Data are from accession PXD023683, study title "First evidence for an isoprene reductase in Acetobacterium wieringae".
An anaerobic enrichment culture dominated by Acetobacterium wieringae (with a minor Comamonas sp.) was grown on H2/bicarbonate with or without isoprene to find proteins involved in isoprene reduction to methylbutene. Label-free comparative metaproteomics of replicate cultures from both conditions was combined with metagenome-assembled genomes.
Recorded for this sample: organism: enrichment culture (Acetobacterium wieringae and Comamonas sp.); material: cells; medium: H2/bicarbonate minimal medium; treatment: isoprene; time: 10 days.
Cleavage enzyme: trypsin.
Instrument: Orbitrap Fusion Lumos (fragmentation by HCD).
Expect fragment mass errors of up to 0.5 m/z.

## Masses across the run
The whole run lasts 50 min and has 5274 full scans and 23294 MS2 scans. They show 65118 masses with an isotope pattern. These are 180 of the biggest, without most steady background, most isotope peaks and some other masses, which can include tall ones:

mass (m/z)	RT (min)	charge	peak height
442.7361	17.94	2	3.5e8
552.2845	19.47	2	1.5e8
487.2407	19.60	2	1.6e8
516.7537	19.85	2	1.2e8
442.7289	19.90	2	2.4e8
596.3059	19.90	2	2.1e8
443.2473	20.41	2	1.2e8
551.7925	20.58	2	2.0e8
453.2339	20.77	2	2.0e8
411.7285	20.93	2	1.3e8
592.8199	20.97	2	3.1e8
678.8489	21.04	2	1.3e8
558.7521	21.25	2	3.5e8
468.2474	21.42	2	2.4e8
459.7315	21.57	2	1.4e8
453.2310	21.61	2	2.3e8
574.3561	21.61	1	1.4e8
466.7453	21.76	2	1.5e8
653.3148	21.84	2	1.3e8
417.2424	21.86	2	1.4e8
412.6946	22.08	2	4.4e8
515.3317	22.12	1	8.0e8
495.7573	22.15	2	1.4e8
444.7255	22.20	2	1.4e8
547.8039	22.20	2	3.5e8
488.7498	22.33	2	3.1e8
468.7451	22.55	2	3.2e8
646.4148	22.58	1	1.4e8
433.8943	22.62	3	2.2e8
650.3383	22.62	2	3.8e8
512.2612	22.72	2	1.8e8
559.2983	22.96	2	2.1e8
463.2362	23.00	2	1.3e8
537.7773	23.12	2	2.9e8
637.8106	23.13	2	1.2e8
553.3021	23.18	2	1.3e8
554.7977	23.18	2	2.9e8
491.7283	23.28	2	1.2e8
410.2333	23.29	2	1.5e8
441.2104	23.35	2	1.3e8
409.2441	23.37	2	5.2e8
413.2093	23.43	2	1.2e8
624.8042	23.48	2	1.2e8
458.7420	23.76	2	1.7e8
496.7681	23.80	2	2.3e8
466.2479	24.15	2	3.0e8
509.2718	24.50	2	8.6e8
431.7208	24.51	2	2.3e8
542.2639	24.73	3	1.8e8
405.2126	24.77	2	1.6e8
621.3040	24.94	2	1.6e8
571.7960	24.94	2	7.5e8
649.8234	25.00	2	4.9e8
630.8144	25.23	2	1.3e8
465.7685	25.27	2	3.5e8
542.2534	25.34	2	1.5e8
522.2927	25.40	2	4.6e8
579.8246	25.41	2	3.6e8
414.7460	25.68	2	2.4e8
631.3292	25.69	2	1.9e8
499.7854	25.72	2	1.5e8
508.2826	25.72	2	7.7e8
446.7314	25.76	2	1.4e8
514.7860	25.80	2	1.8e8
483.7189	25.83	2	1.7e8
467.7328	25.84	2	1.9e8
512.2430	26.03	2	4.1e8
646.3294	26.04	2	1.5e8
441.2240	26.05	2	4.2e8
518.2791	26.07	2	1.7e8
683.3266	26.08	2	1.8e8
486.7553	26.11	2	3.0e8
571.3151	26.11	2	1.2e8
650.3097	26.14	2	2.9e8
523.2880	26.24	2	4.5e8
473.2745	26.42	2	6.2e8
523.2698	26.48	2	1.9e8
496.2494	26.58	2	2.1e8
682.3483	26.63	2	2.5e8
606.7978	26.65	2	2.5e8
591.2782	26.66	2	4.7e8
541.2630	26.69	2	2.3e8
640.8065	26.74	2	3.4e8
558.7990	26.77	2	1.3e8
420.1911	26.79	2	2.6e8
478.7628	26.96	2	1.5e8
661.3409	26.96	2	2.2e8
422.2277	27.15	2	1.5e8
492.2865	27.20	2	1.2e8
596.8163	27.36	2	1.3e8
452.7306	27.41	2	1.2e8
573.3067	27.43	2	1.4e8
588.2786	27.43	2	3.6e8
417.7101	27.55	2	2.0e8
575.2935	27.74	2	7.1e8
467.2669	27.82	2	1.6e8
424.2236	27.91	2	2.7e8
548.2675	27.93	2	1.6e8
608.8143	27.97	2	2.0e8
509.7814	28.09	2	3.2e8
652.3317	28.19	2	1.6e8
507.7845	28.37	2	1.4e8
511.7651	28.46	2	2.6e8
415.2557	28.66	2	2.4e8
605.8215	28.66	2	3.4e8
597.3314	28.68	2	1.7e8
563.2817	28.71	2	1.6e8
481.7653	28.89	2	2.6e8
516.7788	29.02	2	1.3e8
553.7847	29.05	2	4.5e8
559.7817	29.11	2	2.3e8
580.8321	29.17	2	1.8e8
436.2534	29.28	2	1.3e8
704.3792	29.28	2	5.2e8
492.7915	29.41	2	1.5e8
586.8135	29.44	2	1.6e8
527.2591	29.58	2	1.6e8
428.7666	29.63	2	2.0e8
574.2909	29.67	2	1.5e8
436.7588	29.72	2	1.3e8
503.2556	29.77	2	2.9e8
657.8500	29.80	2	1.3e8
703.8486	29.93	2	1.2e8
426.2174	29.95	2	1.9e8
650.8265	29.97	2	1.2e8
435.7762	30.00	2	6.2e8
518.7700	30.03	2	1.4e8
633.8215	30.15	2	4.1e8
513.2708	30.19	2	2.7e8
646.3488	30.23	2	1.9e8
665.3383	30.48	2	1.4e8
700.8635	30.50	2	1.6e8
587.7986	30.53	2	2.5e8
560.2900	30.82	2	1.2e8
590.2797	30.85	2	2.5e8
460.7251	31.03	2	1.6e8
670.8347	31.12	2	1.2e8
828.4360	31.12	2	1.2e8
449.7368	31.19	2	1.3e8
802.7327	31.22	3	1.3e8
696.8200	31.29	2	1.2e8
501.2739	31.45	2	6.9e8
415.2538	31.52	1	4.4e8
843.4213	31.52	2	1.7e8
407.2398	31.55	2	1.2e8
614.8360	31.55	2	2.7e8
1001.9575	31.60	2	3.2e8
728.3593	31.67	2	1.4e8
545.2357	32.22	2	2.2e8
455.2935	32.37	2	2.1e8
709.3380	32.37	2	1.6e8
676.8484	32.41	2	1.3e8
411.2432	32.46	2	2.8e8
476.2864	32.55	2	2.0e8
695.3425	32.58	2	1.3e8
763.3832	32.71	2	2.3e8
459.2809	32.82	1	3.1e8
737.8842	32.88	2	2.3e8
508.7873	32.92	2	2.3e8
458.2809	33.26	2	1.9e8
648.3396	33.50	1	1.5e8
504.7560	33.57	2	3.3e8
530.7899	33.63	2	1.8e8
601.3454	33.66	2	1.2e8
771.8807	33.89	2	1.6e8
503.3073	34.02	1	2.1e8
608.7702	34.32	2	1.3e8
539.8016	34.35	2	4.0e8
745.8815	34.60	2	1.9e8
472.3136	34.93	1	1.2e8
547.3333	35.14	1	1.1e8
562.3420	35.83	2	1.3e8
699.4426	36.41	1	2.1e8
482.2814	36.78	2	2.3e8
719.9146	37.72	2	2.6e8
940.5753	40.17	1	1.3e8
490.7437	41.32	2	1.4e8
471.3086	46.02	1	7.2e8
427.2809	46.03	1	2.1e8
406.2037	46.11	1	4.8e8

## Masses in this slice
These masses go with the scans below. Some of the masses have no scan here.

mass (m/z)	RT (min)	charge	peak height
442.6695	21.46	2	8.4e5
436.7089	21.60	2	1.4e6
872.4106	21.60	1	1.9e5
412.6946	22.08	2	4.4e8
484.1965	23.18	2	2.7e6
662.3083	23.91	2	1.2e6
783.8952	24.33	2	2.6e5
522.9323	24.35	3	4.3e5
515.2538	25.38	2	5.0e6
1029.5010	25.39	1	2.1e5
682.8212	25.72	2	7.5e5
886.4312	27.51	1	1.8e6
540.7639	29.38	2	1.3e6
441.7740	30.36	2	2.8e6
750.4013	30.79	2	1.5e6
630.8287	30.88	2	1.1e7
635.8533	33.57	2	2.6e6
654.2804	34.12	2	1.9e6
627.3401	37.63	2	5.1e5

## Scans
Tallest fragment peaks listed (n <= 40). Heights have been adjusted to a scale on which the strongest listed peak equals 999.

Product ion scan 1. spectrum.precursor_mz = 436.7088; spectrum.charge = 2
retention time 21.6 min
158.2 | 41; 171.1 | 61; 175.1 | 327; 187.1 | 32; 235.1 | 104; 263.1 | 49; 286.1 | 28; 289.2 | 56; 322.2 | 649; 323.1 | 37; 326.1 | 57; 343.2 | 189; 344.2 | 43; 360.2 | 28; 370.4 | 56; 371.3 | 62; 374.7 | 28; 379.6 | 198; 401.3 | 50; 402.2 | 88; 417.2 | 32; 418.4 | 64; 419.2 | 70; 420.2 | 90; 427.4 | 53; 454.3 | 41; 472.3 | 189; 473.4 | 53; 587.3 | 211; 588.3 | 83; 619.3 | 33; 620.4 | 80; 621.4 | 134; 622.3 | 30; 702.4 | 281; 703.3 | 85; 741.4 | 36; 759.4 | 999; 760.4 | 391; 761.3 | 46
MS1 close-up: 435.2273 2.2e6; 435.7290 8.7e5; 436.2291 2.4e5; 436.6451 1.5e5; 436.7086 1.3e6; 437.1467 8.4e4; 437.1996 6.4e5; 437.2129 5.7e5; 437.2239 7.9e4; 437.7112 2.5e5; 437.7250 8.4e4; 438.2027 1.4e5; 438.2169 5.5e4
Leading candidate: IGDDEPAR, very strong
Explained peaks:
y1: 175.1
y3: 343.2
y4: 472.3
y5: 587.3
y6: 702.4
y7: 759.4
b2: 171.1
b4: 401.3
y1-NH3: 158.2
y4-H2O: 454.3
y7-H2O: 741.4
y4 isotope: 473.4
y5 isotope: 588.3
y6 isotope: 703.3
y7 isotope: 760.4

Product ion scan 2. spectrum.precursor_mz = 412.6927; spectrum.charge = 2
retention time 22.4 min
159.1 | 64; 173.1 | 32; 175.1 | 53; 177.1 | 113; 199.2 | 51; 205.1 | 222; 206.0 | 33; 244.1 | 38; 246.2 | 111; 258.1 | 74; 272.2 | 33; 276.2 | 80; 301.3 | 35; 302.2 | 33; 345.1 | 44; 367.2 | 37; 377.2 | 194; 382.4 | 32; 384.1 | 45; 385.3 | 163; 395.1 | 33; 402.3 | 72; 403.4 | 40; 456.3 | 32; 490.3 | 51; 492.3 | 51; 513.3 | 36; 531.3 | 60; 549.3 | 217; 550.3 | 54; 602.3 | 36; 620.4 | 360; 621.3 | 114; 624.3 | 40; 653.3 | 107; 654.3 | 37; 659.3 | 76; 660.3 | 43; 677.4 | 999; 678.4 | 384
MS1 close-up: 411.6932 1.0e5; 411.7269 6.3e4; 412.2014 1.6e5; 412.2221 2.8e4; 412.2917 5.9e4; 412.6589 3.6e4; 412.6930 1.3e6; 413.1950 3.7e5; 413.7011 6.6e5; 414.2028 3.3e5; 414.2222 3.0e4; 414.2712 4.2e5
Leading candidate: FGAGDTEK, very strong
Explained peaks:
y3: 377.2
y4: 492.3
y6: 620.4
y7: 677.4
b2: 205.1
y6-H2O: 602.3
y7-H2O: 659.3
a2: 177.1
b3 or y2: 276.2
y5 or b6: 549.3
y6 isotope: 621.3

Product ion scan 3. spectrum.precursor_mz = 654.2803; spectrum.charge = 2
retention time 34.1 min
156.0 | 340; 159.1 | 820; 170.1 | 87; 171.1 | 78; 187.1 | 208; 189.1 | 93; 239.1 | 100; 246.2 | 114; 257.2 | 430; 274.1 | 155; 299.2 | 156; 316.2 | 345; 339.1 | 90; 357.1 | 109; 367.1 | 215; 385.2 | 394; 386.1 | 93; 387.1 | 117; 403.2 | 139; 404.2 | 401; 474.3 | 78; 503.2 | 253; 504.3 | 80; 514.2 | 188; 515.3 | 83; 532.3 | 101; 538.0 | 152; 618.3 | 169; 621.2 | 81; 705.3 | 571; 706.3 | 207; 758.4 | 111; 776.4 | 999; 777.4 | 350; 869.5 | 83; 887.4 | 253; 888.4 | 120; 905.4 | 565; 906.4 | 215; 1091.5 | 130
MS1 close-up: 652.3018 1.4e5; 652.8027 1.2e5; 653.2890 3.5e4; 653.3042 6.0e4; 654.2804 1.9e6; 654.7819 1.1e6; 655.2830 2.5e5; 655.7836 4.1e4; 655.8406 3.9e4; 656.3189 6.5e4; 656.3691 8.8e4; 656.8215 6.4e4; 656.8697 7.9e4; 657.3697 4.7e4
Leading candidate: ESWEASDVFTH, very strong
Explained peaks:
y1: 156.0
y2: 257.2
y3: 404.2
y4: 503.2
y5: 618.3
y6: 705.3
y7: 776.4
y8: 905.4
y9: 1091.5
b3: 403.2
b4: 532.3
y2-H2O: 239.1
y7-H2O: 758.4
y8-H2O: 887.4
b3-H2O: 385.2
b4-H2O: 514.2
a2: 189.1
imm(W): 159.1
b3-H2O isotope: 386.1
y4 isotope: 504.3
b4-H2O isotope: 515.3
y6 isotope: 706.3
y7 isotope: 777.4
y8-H2O isotope: 888.4
y8 isotope: 906.4

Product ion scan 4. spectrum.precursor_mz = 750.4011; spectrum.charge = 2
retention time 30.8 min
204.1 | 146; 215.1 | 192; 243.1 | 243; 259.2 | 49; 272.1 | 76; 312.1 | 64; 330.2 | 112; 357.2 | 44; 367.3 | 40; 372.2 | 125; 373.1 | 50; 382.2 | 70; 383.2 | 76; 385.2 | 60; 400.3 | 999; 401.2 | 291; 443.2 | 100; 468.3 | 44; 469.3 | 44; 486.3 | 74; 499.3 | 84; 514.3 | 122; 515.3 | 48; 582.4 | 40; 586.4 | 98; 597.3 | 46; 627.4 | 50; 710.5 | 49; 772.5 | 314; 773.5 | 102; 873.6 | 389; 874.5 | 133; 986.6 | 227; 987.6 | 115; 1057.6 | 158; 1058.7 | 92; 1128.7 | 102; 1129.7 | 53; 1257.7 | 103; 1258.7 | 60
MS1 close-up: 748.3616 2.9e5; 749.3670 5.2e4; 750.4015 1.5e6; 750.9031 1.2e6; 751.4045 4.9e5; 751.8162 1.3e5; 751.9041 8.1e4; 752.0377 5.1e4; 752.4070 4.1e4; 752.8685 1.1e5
Leading candidate: IEEAALTGESVPVGK, very strong
Explained peaks:
y2: 204.1
y4: 400.3
y5: 499.3
y6: 586.4
y8: 772.5
y9: 873.6
y10: 986.6
y11: 1057.6
y12: 1128.7
y13: 1257.7
b2: 243.1
b3: 372.2
b4: 443.2
b5: 514.3
b6: 627.4
y4-H2O: 382.2
y4-NH3: 383.2
b7-H2O: 710.5
a2: 215.1
a5: 486.3
y4 isotope: 401.2
b5 isotope: 515.3
y8 isotope: 773.5
y9 isotope: 874.5
y10 isotope: 987.6
y11 isotope: 1058.7
y12 isotope: 1129.7
y13 isotope: 1258.7

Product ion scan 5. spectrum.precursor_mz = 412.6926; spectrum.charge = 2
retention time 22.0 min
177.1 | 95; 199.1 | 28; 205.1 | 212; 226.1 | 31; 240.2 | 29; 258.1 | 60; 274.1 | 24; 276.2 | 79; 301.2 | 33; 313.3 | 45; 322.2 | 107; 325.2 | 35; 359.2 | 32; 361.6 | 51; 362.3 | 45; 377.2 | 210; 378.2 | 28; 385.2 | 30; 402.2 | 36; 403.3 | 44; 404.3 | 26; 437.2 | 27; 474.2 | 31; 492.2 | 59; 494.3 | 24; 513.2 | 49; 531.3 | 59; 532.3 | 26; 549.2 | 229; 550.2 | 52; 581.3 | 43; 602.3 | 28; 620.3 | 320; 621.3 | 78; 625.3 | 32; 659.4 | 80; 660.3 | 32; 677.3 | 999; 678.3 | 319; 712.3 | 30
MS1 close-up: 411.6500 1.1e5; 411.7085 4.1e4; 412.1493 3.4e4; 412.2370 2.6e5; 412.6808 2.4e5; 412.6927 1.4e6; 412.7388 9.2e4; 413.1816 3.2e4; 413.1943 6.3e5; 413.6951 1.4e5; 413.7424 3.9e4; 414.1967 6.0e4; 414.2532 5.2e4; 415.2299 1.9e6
The same precursor as scan 2 and at about the same time. Shared peaks include scan 2's b2, y3, y4, y6 and y7.
Leading candidate: FGAGDTEK, very strong
Explained peaks:
y3: 377.2
y4: 492.2
y6: 620.3
y7: 677.3
b2: 205.1
y3-H2O: 359.2
y4-H2O: 474.2
y6-H2O: 602.3
y7-H2O: 659.4
a2: 177.1
y5 or b6: 549.2
y3 isotope: 378.2
y6 isotope: 621.3

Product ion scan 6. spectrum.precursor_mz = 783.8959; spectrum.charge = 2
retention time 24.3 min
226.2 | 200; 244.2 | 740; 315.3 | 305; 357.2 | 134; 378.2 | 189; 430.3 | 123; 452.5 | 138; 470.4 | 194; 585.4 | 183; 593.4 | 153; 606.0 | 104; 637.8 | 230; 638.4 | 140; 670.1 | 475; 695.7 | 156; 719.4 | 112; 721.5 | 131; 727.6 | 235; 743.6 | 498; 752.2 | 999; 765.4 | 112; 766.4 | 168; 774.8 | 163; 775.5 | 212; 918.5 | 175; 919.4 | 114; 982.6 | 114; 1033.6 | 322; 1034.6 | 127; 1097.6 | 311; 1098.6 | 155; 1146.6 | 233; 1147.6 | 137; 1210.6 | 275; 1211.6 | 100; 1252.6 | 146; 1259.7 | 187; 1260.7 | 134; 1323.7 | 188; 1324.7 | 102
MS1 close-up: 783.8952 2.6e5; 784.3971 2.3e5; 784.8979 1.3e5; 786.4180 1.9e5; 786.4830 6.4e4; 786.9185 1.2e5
Leading candidate: LDKLDNM(+15.99)KYDAPK, very strong
Explained peaks:
y2: 244.2
y3: 315.3
y4: 430.3
y5: 593.4
y6: 721.5
y8: 982.6
y9: 1097.6
y10: 1210.6
y10(2+): 606.0
y11(2+): 670.1
y12(2+): 727.6
b3: 357.2
b4: 470.4
b5: 585.4
b10: 1252.6
b11: 1323.7
y2-H2O: 226.2
b4-H2O: 452.5
prec-H2O(2+): 774.8
y9 isotope: 1098.6
y10 isotope: 1211.6
b11 isotope: 1324.7

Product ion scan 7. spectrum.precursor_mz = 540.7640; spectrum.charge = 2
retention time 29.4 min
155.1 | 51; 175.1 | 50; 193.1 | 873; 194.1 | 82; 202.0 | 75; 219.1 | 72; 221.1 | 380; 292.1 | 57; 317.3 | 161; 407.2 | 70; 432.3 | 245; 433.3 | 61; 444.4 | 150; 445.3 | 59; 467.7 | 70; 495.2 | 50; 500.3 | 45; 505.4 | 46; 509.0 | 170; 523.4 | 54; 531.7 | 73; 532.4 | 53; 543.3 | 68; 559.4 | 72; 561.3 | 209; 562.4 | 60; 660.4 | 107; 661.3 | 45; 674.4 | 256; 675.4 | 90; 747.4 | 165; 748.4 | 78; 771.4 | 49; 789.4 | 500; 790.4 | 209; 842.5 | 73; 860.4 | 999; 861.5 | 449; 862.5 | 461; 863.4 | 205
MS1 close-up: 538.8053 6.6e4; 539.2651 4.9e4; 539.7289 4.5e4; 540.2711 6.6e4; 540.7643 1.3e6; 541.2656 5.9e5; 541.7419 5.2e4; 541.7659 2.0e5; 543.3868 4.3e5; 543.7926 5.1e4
Leading candidate: GYADLEN(+0.98)GIK, very strong
Explained peaks:
y3: 317.3
y4: 432.3
y5: 561.3
y6: 674.4
y7: 789.4
y8: 860.4
b2: 221.1
b3: 292.1
b4: 407.2
y5-H2O: 543.3
y7-H2O: 771.4
y8-H2O: 842.5
b7-NH3: 747.4
a2: 193.1
y4 isotope: 433.3
y5 isotope: 562.4
y6 isotope: 675.4
b7-NH3 isotope: 748.4
y7 isotope: 790.4
y8 isotope: 861.5

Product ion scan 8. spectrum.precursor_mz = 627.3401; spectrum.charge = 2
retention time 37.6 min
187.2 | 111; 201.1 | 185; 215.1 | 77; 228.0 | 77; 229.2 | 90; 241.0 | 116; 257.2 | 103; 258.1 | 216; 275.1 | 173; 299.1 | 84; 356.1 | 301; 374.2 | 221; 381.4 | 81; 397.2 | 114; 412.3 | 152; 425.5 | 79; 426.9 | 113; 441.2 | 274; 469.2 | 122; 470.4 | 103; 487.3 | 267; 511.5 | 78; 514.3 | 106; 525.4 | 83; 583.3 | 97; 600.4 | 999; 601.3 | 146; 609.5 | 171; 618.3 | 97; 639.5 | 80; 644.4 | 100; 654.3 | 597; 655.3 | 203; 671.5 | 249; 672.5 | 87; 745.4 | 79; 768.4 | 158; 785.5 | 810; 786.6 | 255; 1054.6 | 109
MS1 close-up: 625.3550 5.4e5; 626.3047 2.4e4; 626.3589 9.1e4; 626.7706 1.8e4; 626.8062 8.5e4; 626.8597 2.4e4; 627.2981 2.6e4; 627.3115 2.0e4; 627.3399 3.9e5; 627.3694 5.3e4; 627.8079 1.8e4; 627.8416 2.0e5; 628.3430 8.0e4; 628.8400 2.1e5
Leading candidate: (-17.03)-QEDINALLVQK, very strong
Explained peaks:
y2: 275.1
y3: 374.2
y4: 487.3
y5: 600.4
y6: 671.5
y7: 785.5
b2: 241.0
b3: 356.1
b4: 469.2
b5: 583.3
b6: 654.3
y2-H2O: 257.2
y2-NH3: 258.1
y7-NH3: 768.4
a4: 441.2
prec-H2O(2+): 618.3
y5 isotope: 601.3
b6 isotope: 655.3
y6 isotope: 672.5
y7 isotope: 786.6

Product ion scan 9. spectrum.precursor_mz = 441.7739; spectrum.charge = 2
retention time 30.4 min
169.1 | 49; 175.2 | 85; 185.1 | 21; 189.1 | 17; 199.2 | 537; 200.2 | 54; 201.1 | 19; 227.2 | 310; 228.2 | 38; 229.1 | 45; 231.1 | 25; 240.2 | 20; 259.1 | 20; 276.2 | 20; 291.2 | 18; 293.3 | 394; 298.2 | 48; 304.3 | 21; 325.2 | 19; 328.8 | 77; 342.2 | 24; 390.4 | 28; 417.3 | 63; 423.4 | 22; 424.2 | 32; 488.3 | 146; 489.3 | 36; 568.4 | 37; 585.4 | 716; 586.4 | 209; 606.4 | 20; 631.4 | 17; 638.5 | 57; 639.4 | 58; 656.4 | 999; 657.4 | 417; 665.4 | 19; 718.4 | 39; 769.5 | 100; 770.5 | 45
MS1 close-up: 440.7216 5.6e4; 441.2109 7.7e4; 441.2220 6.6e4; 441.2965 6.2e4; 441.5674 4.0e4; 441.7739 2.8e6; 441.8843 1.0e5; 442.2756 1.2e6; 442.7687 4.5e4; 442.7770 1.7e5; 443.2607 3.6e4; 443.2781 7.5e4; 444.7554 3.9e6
Leading candidate: LIAPAIER, very strong
Explained peaks:
y1: 175.2
y2: 304.3
y3: 417.3
y4: 488.3
y5: 585.4
y5(2+): 293.3
y6: 656.4
y6(2+): 328.8
y7: 769.5
b2: 227.2
b3: 298.2
y5-NH3: 568.4
y6-H2O: 638.5
y6-NH3: 639.4
a2: 199.2
y4 isotope: 489.3
y5 isotope: 586.4
y6 isotope: 657.4
y7 isotope: 770.5

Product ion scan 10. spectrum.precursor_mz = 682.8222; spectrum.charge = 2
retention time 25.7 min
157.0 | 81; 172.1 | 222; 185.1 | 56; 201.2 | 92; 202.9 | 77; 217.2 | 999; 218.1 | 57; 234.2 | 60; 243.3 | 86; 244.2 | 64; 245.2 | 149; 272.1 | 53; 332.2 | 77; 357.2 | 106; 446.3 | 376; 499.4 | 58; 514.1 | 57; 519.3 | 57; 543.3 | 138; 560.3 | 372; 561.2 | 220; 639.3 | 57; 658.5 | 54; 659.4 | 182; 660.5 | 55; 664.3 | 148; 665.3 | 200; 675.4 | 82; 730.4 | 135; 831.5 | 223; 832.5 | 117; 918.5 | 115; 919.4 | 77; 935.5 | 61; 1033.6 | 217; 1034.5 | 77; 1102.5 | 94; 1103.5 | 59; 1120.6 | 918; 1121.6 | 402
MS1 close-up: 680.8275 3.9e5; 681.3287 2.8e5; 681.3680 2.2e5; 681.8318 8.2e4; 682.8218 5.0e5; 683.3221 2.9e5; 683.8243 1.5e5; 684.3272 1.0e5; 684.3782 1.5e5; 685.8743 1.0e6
Leading candidate: ATADMADKDDLAK, very weak
Explained peaks:
y4: 446.3
y10: 1121.6
b9: 919.4
y2-NH3: 201.2
b6-H2O or y5-H2O: 543.3

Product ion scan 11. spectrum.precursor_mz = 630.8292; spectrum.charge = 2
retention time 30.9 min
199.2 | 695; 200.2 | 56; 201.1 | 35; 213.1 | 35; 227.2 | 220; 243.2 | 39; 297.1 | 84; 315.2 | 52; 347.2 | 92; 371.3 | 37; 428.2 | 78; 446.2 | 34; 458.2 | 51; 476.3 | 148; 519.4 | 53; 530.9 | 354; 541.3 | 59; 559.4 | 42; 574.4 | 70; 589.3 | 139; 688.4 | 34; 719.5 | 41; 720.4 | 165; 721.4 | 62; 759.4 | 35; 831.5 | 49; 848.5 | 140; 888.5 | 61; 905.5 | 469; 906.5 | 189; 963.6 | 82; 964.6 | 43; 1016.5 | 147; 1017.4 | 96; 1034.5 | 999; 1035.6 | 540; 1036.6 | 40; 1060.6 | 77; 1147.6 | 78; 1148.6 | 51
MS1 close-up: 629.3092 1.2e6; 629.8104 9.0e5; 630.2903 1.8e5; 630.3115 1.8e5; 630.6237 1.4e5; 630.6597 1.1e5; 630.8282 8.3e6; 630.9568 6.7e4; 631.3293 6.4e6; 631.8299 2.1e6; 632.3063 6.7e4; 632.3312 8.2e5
Leading candidate: LIEGQMLEAEK, very strong
Explained peaks:
y3: 347.2
y4: 476.3
y5: 589.3
y6: 720.4
y7: 848.5
y8: 905.5
y9: 1034.5
y10: 1147.6
y10(2+): 574.4
b2: 227.2
b5: 541.3
y4-H2O: 458.2
y7-NH3: 831.5
y8-NH3: 888.5
y9-H2O: 1016.5
a2: 199.2
y6 isotope: 721.4
y8 isotope: 906.5
y9-H2O isotope: 1017.4
y9 isotope: 1035.6
y10 isotope: 1148.6

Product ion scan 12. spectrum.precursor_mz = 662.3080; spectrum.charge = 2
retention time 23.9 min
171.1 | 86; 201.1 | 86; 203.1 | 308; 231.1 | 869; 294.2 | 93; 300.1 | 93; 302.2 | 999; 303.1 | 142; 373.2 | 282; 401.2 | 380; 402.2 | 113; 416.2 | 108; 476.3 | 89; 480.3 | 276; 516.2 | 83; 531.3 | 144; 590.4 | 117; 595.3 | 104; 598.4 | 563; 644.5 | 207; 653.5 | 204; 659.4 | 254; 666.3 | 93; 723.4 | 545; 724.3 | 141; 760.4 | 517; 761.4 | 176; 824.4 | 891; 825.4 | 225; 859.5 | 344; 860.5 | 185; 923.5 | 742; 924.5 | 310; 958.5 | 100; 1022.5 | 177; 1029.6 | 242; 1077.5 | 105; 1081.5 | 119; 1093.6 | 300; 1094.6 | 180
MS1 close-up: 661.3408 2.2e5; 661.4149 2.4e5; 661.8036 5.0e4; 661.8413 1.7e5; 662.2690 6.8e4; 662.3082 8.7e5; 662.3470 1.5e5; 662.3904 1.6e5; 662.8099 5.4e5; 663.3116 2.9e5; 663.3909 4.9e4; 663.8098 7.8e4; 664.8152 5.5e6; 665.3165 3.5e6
Leading candidate: TEAVVTGADGEM(+15.99)K, very strong
Explained peaks:
y2: 294.2
y4: 480.3
y5: 595.3
y6: 666.3
y7: 723.4
y8: 824.4
y9: 923.5
y10: 1022.5
y11: 1093.6
b2: 231.1
b3: 302.2
b4: 401.2
a2: 203.1
a4: 373.2
prec-H2O(2+): 653.5
b4 isotope: 402.2
y7 isotope: 724.3
y8 isotope: 825.4
y9 isotope: 924.5
y11 isotope: 1094.6

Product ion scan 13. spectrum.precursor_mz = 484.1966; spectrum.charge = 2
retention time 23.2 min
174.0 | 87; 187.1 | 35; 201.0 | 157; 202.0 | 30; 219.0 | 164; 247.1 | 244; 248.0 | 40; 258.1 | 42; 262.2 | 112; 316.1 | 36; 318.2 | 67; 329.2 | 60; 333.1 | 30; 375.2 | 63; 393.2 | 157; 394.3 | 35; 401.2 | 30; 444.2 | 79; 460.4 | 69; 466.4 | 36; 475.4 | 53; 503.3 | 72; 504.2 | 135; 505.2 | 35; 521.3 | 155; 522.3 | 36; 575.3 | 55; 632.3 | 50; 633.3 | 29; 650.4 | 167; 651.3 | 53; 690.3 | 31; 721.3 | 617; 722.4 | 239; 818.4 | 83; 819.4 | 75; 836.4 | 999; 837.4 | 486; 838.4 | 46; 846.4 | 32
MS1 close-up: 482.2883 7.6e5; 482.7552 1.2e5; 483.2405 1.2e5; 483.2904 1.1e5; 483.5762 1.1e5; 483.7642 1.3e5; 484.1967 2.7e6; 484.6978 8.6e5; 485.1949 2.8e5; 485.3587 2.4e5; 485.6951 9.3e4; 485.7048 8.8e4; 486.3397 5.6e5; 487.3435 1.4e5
Leading candidate: MDAEQMDK, very strong
Explained peaks:
y2: 262.2
y3: 393.2
y4: 521.3
y5: 650.4
y6: 721.3
y7: 836.4
b2: 247.1
b3: 318.2
b5: 575.3
y3-H2O: 375.2
y4-H2O: 503.3
y4-NH3: 504.2
y5-H2O: 632.3
y7-H2O: 818.4
a2: 219.0
prec-H2O(2+): 475.4
y3 isotope: 394.3
y4-NH3 isotope: 505.2
y4 isotope: 522.3
y5 isotope: 651.3
y6 isotope: 722.4
y7 isotope: 837.4

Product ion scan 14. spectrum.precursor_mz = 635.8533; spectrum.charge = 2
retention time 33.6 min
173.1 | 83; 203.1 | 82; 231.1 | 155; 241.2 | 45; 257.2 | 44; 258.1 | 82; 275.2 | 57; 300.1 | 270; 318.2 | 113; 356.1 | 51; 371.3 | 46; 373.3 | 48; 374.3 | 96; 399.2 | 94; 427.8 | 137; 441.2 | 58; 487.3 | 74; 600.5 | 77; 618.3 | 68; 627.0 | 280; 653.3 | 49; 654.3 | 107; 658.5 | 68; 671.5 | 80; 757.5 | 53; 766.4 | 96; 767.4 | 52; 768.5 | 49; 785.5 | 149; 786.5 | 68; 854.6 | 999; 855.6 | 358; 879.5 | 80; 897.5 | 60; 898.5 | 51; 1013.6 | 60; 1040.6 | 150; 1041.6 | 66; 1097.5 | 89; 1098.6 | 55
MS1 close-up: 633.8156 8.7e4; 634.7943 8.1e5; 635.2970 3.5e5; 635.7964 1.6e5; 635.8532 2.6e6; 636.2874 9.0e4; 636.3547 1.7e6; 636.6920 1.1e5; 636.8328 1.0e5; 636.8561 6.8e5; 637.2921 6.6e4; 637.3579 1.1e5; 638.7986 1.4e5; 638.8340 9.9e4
Against scan 8, this peptide measures about 17.03 Da heavier. The peaks in common include that scan's y2, y3, y4, y5 and y7. Moved by the same mass: scan 8's b2 to 258.1, b3 to 373.3.
Leading candidate: QEDINALLVQK, very strong
Explained peaks:
y2: 275.2
y3: 374.3
y4: 487.3
y5: 600.5
y7: 785.5
y9: 1013.6
b2: 258.1
b3: 373.3
b8: 897.5
y2-H2O: 257.2
b2-NH3: 241.2
b3-NH3: 356.1
b6-H2O: 653.3
b6-NH3: 654.3
b7-H2O: 766.4
b8-H2O: 879.5
prec-H2O(2+): 627.0
y7 isotope: 786.5

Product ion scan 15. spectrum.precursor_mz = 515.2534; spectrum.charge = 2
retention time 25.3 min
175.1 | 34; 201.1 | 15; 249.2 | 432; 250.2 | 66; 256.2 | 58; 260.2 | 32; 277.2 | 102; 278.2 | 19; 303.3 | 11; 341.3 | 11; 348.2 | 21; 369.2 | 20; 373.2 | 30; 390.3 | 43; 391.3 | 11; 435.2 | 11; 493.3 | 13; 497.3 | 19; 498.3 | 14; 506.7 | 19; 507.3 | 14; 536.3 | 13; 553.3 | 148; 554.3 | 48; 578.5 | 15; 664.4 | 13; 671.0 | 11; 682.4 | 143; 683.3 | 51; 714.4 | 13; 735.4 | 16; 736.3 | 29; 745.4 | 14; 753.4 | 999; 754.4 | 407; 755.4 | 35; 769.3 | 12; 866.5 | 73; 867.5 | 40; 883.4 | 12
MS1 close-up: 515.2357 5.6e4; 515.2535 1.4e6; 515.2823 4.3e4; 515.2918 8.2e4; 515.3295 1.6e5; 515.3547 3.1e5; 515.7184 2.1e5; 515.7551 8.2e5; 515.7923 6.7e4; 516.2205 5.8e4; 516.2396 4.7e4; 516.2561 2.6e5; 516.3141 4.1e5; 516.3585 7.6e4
Leading candidate: YIAEYSQR, very strong
Explained peaks:
y1: 175.1
y3: 390.3
y4: 553.3
y5: 682.4
y6: 753.4
y7: 866.5
b2: 277.2
b3: 348.2
y3-NH3: 373.2
y6-NH3: 736.3
b2-NH3: 260.2
a2: 249.2
y3 isotope: 391.3
y4 isotope: 554.3
y5 isotope: 683.3
y6 isotope: 754.4
y7 isotope: 867.5

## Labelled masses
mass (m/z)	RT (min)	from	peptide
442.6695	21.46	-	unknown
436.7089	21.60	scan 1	IGDDEPAR
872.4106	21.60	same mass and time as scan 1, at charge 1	IGDDEPAR
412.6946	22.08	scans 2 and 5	FGAGDTEK
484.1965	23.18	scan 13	MDAEQMDK
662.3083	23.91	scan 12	TEAVVTGADGEM(+15.99)K
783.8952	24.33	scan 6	LDKLDNM(+15.99)KYDAPK
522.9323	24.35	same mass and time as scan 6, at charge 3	LDKLDNM(+15.99)KYDAPK
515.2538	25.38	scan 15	YIAEYSQR
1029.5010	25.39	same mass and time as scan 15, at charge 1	YIAEYSQR
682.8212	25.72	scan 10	ATADMADKDDLAK (only a guess)
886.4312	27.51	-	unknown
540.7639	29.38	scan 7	GYADLEN(+0.98)GIK
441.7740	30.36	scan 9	LIAPAIER
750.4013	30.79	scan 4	IEEAALTGESVPVGK
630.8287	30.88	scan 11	LIEGQMLEAEK
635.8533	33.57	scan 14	QEDINALLVQK
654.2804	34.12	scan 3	ESWEASDVFTH
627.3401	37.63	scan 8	(-17.03)-QEDINALLVQK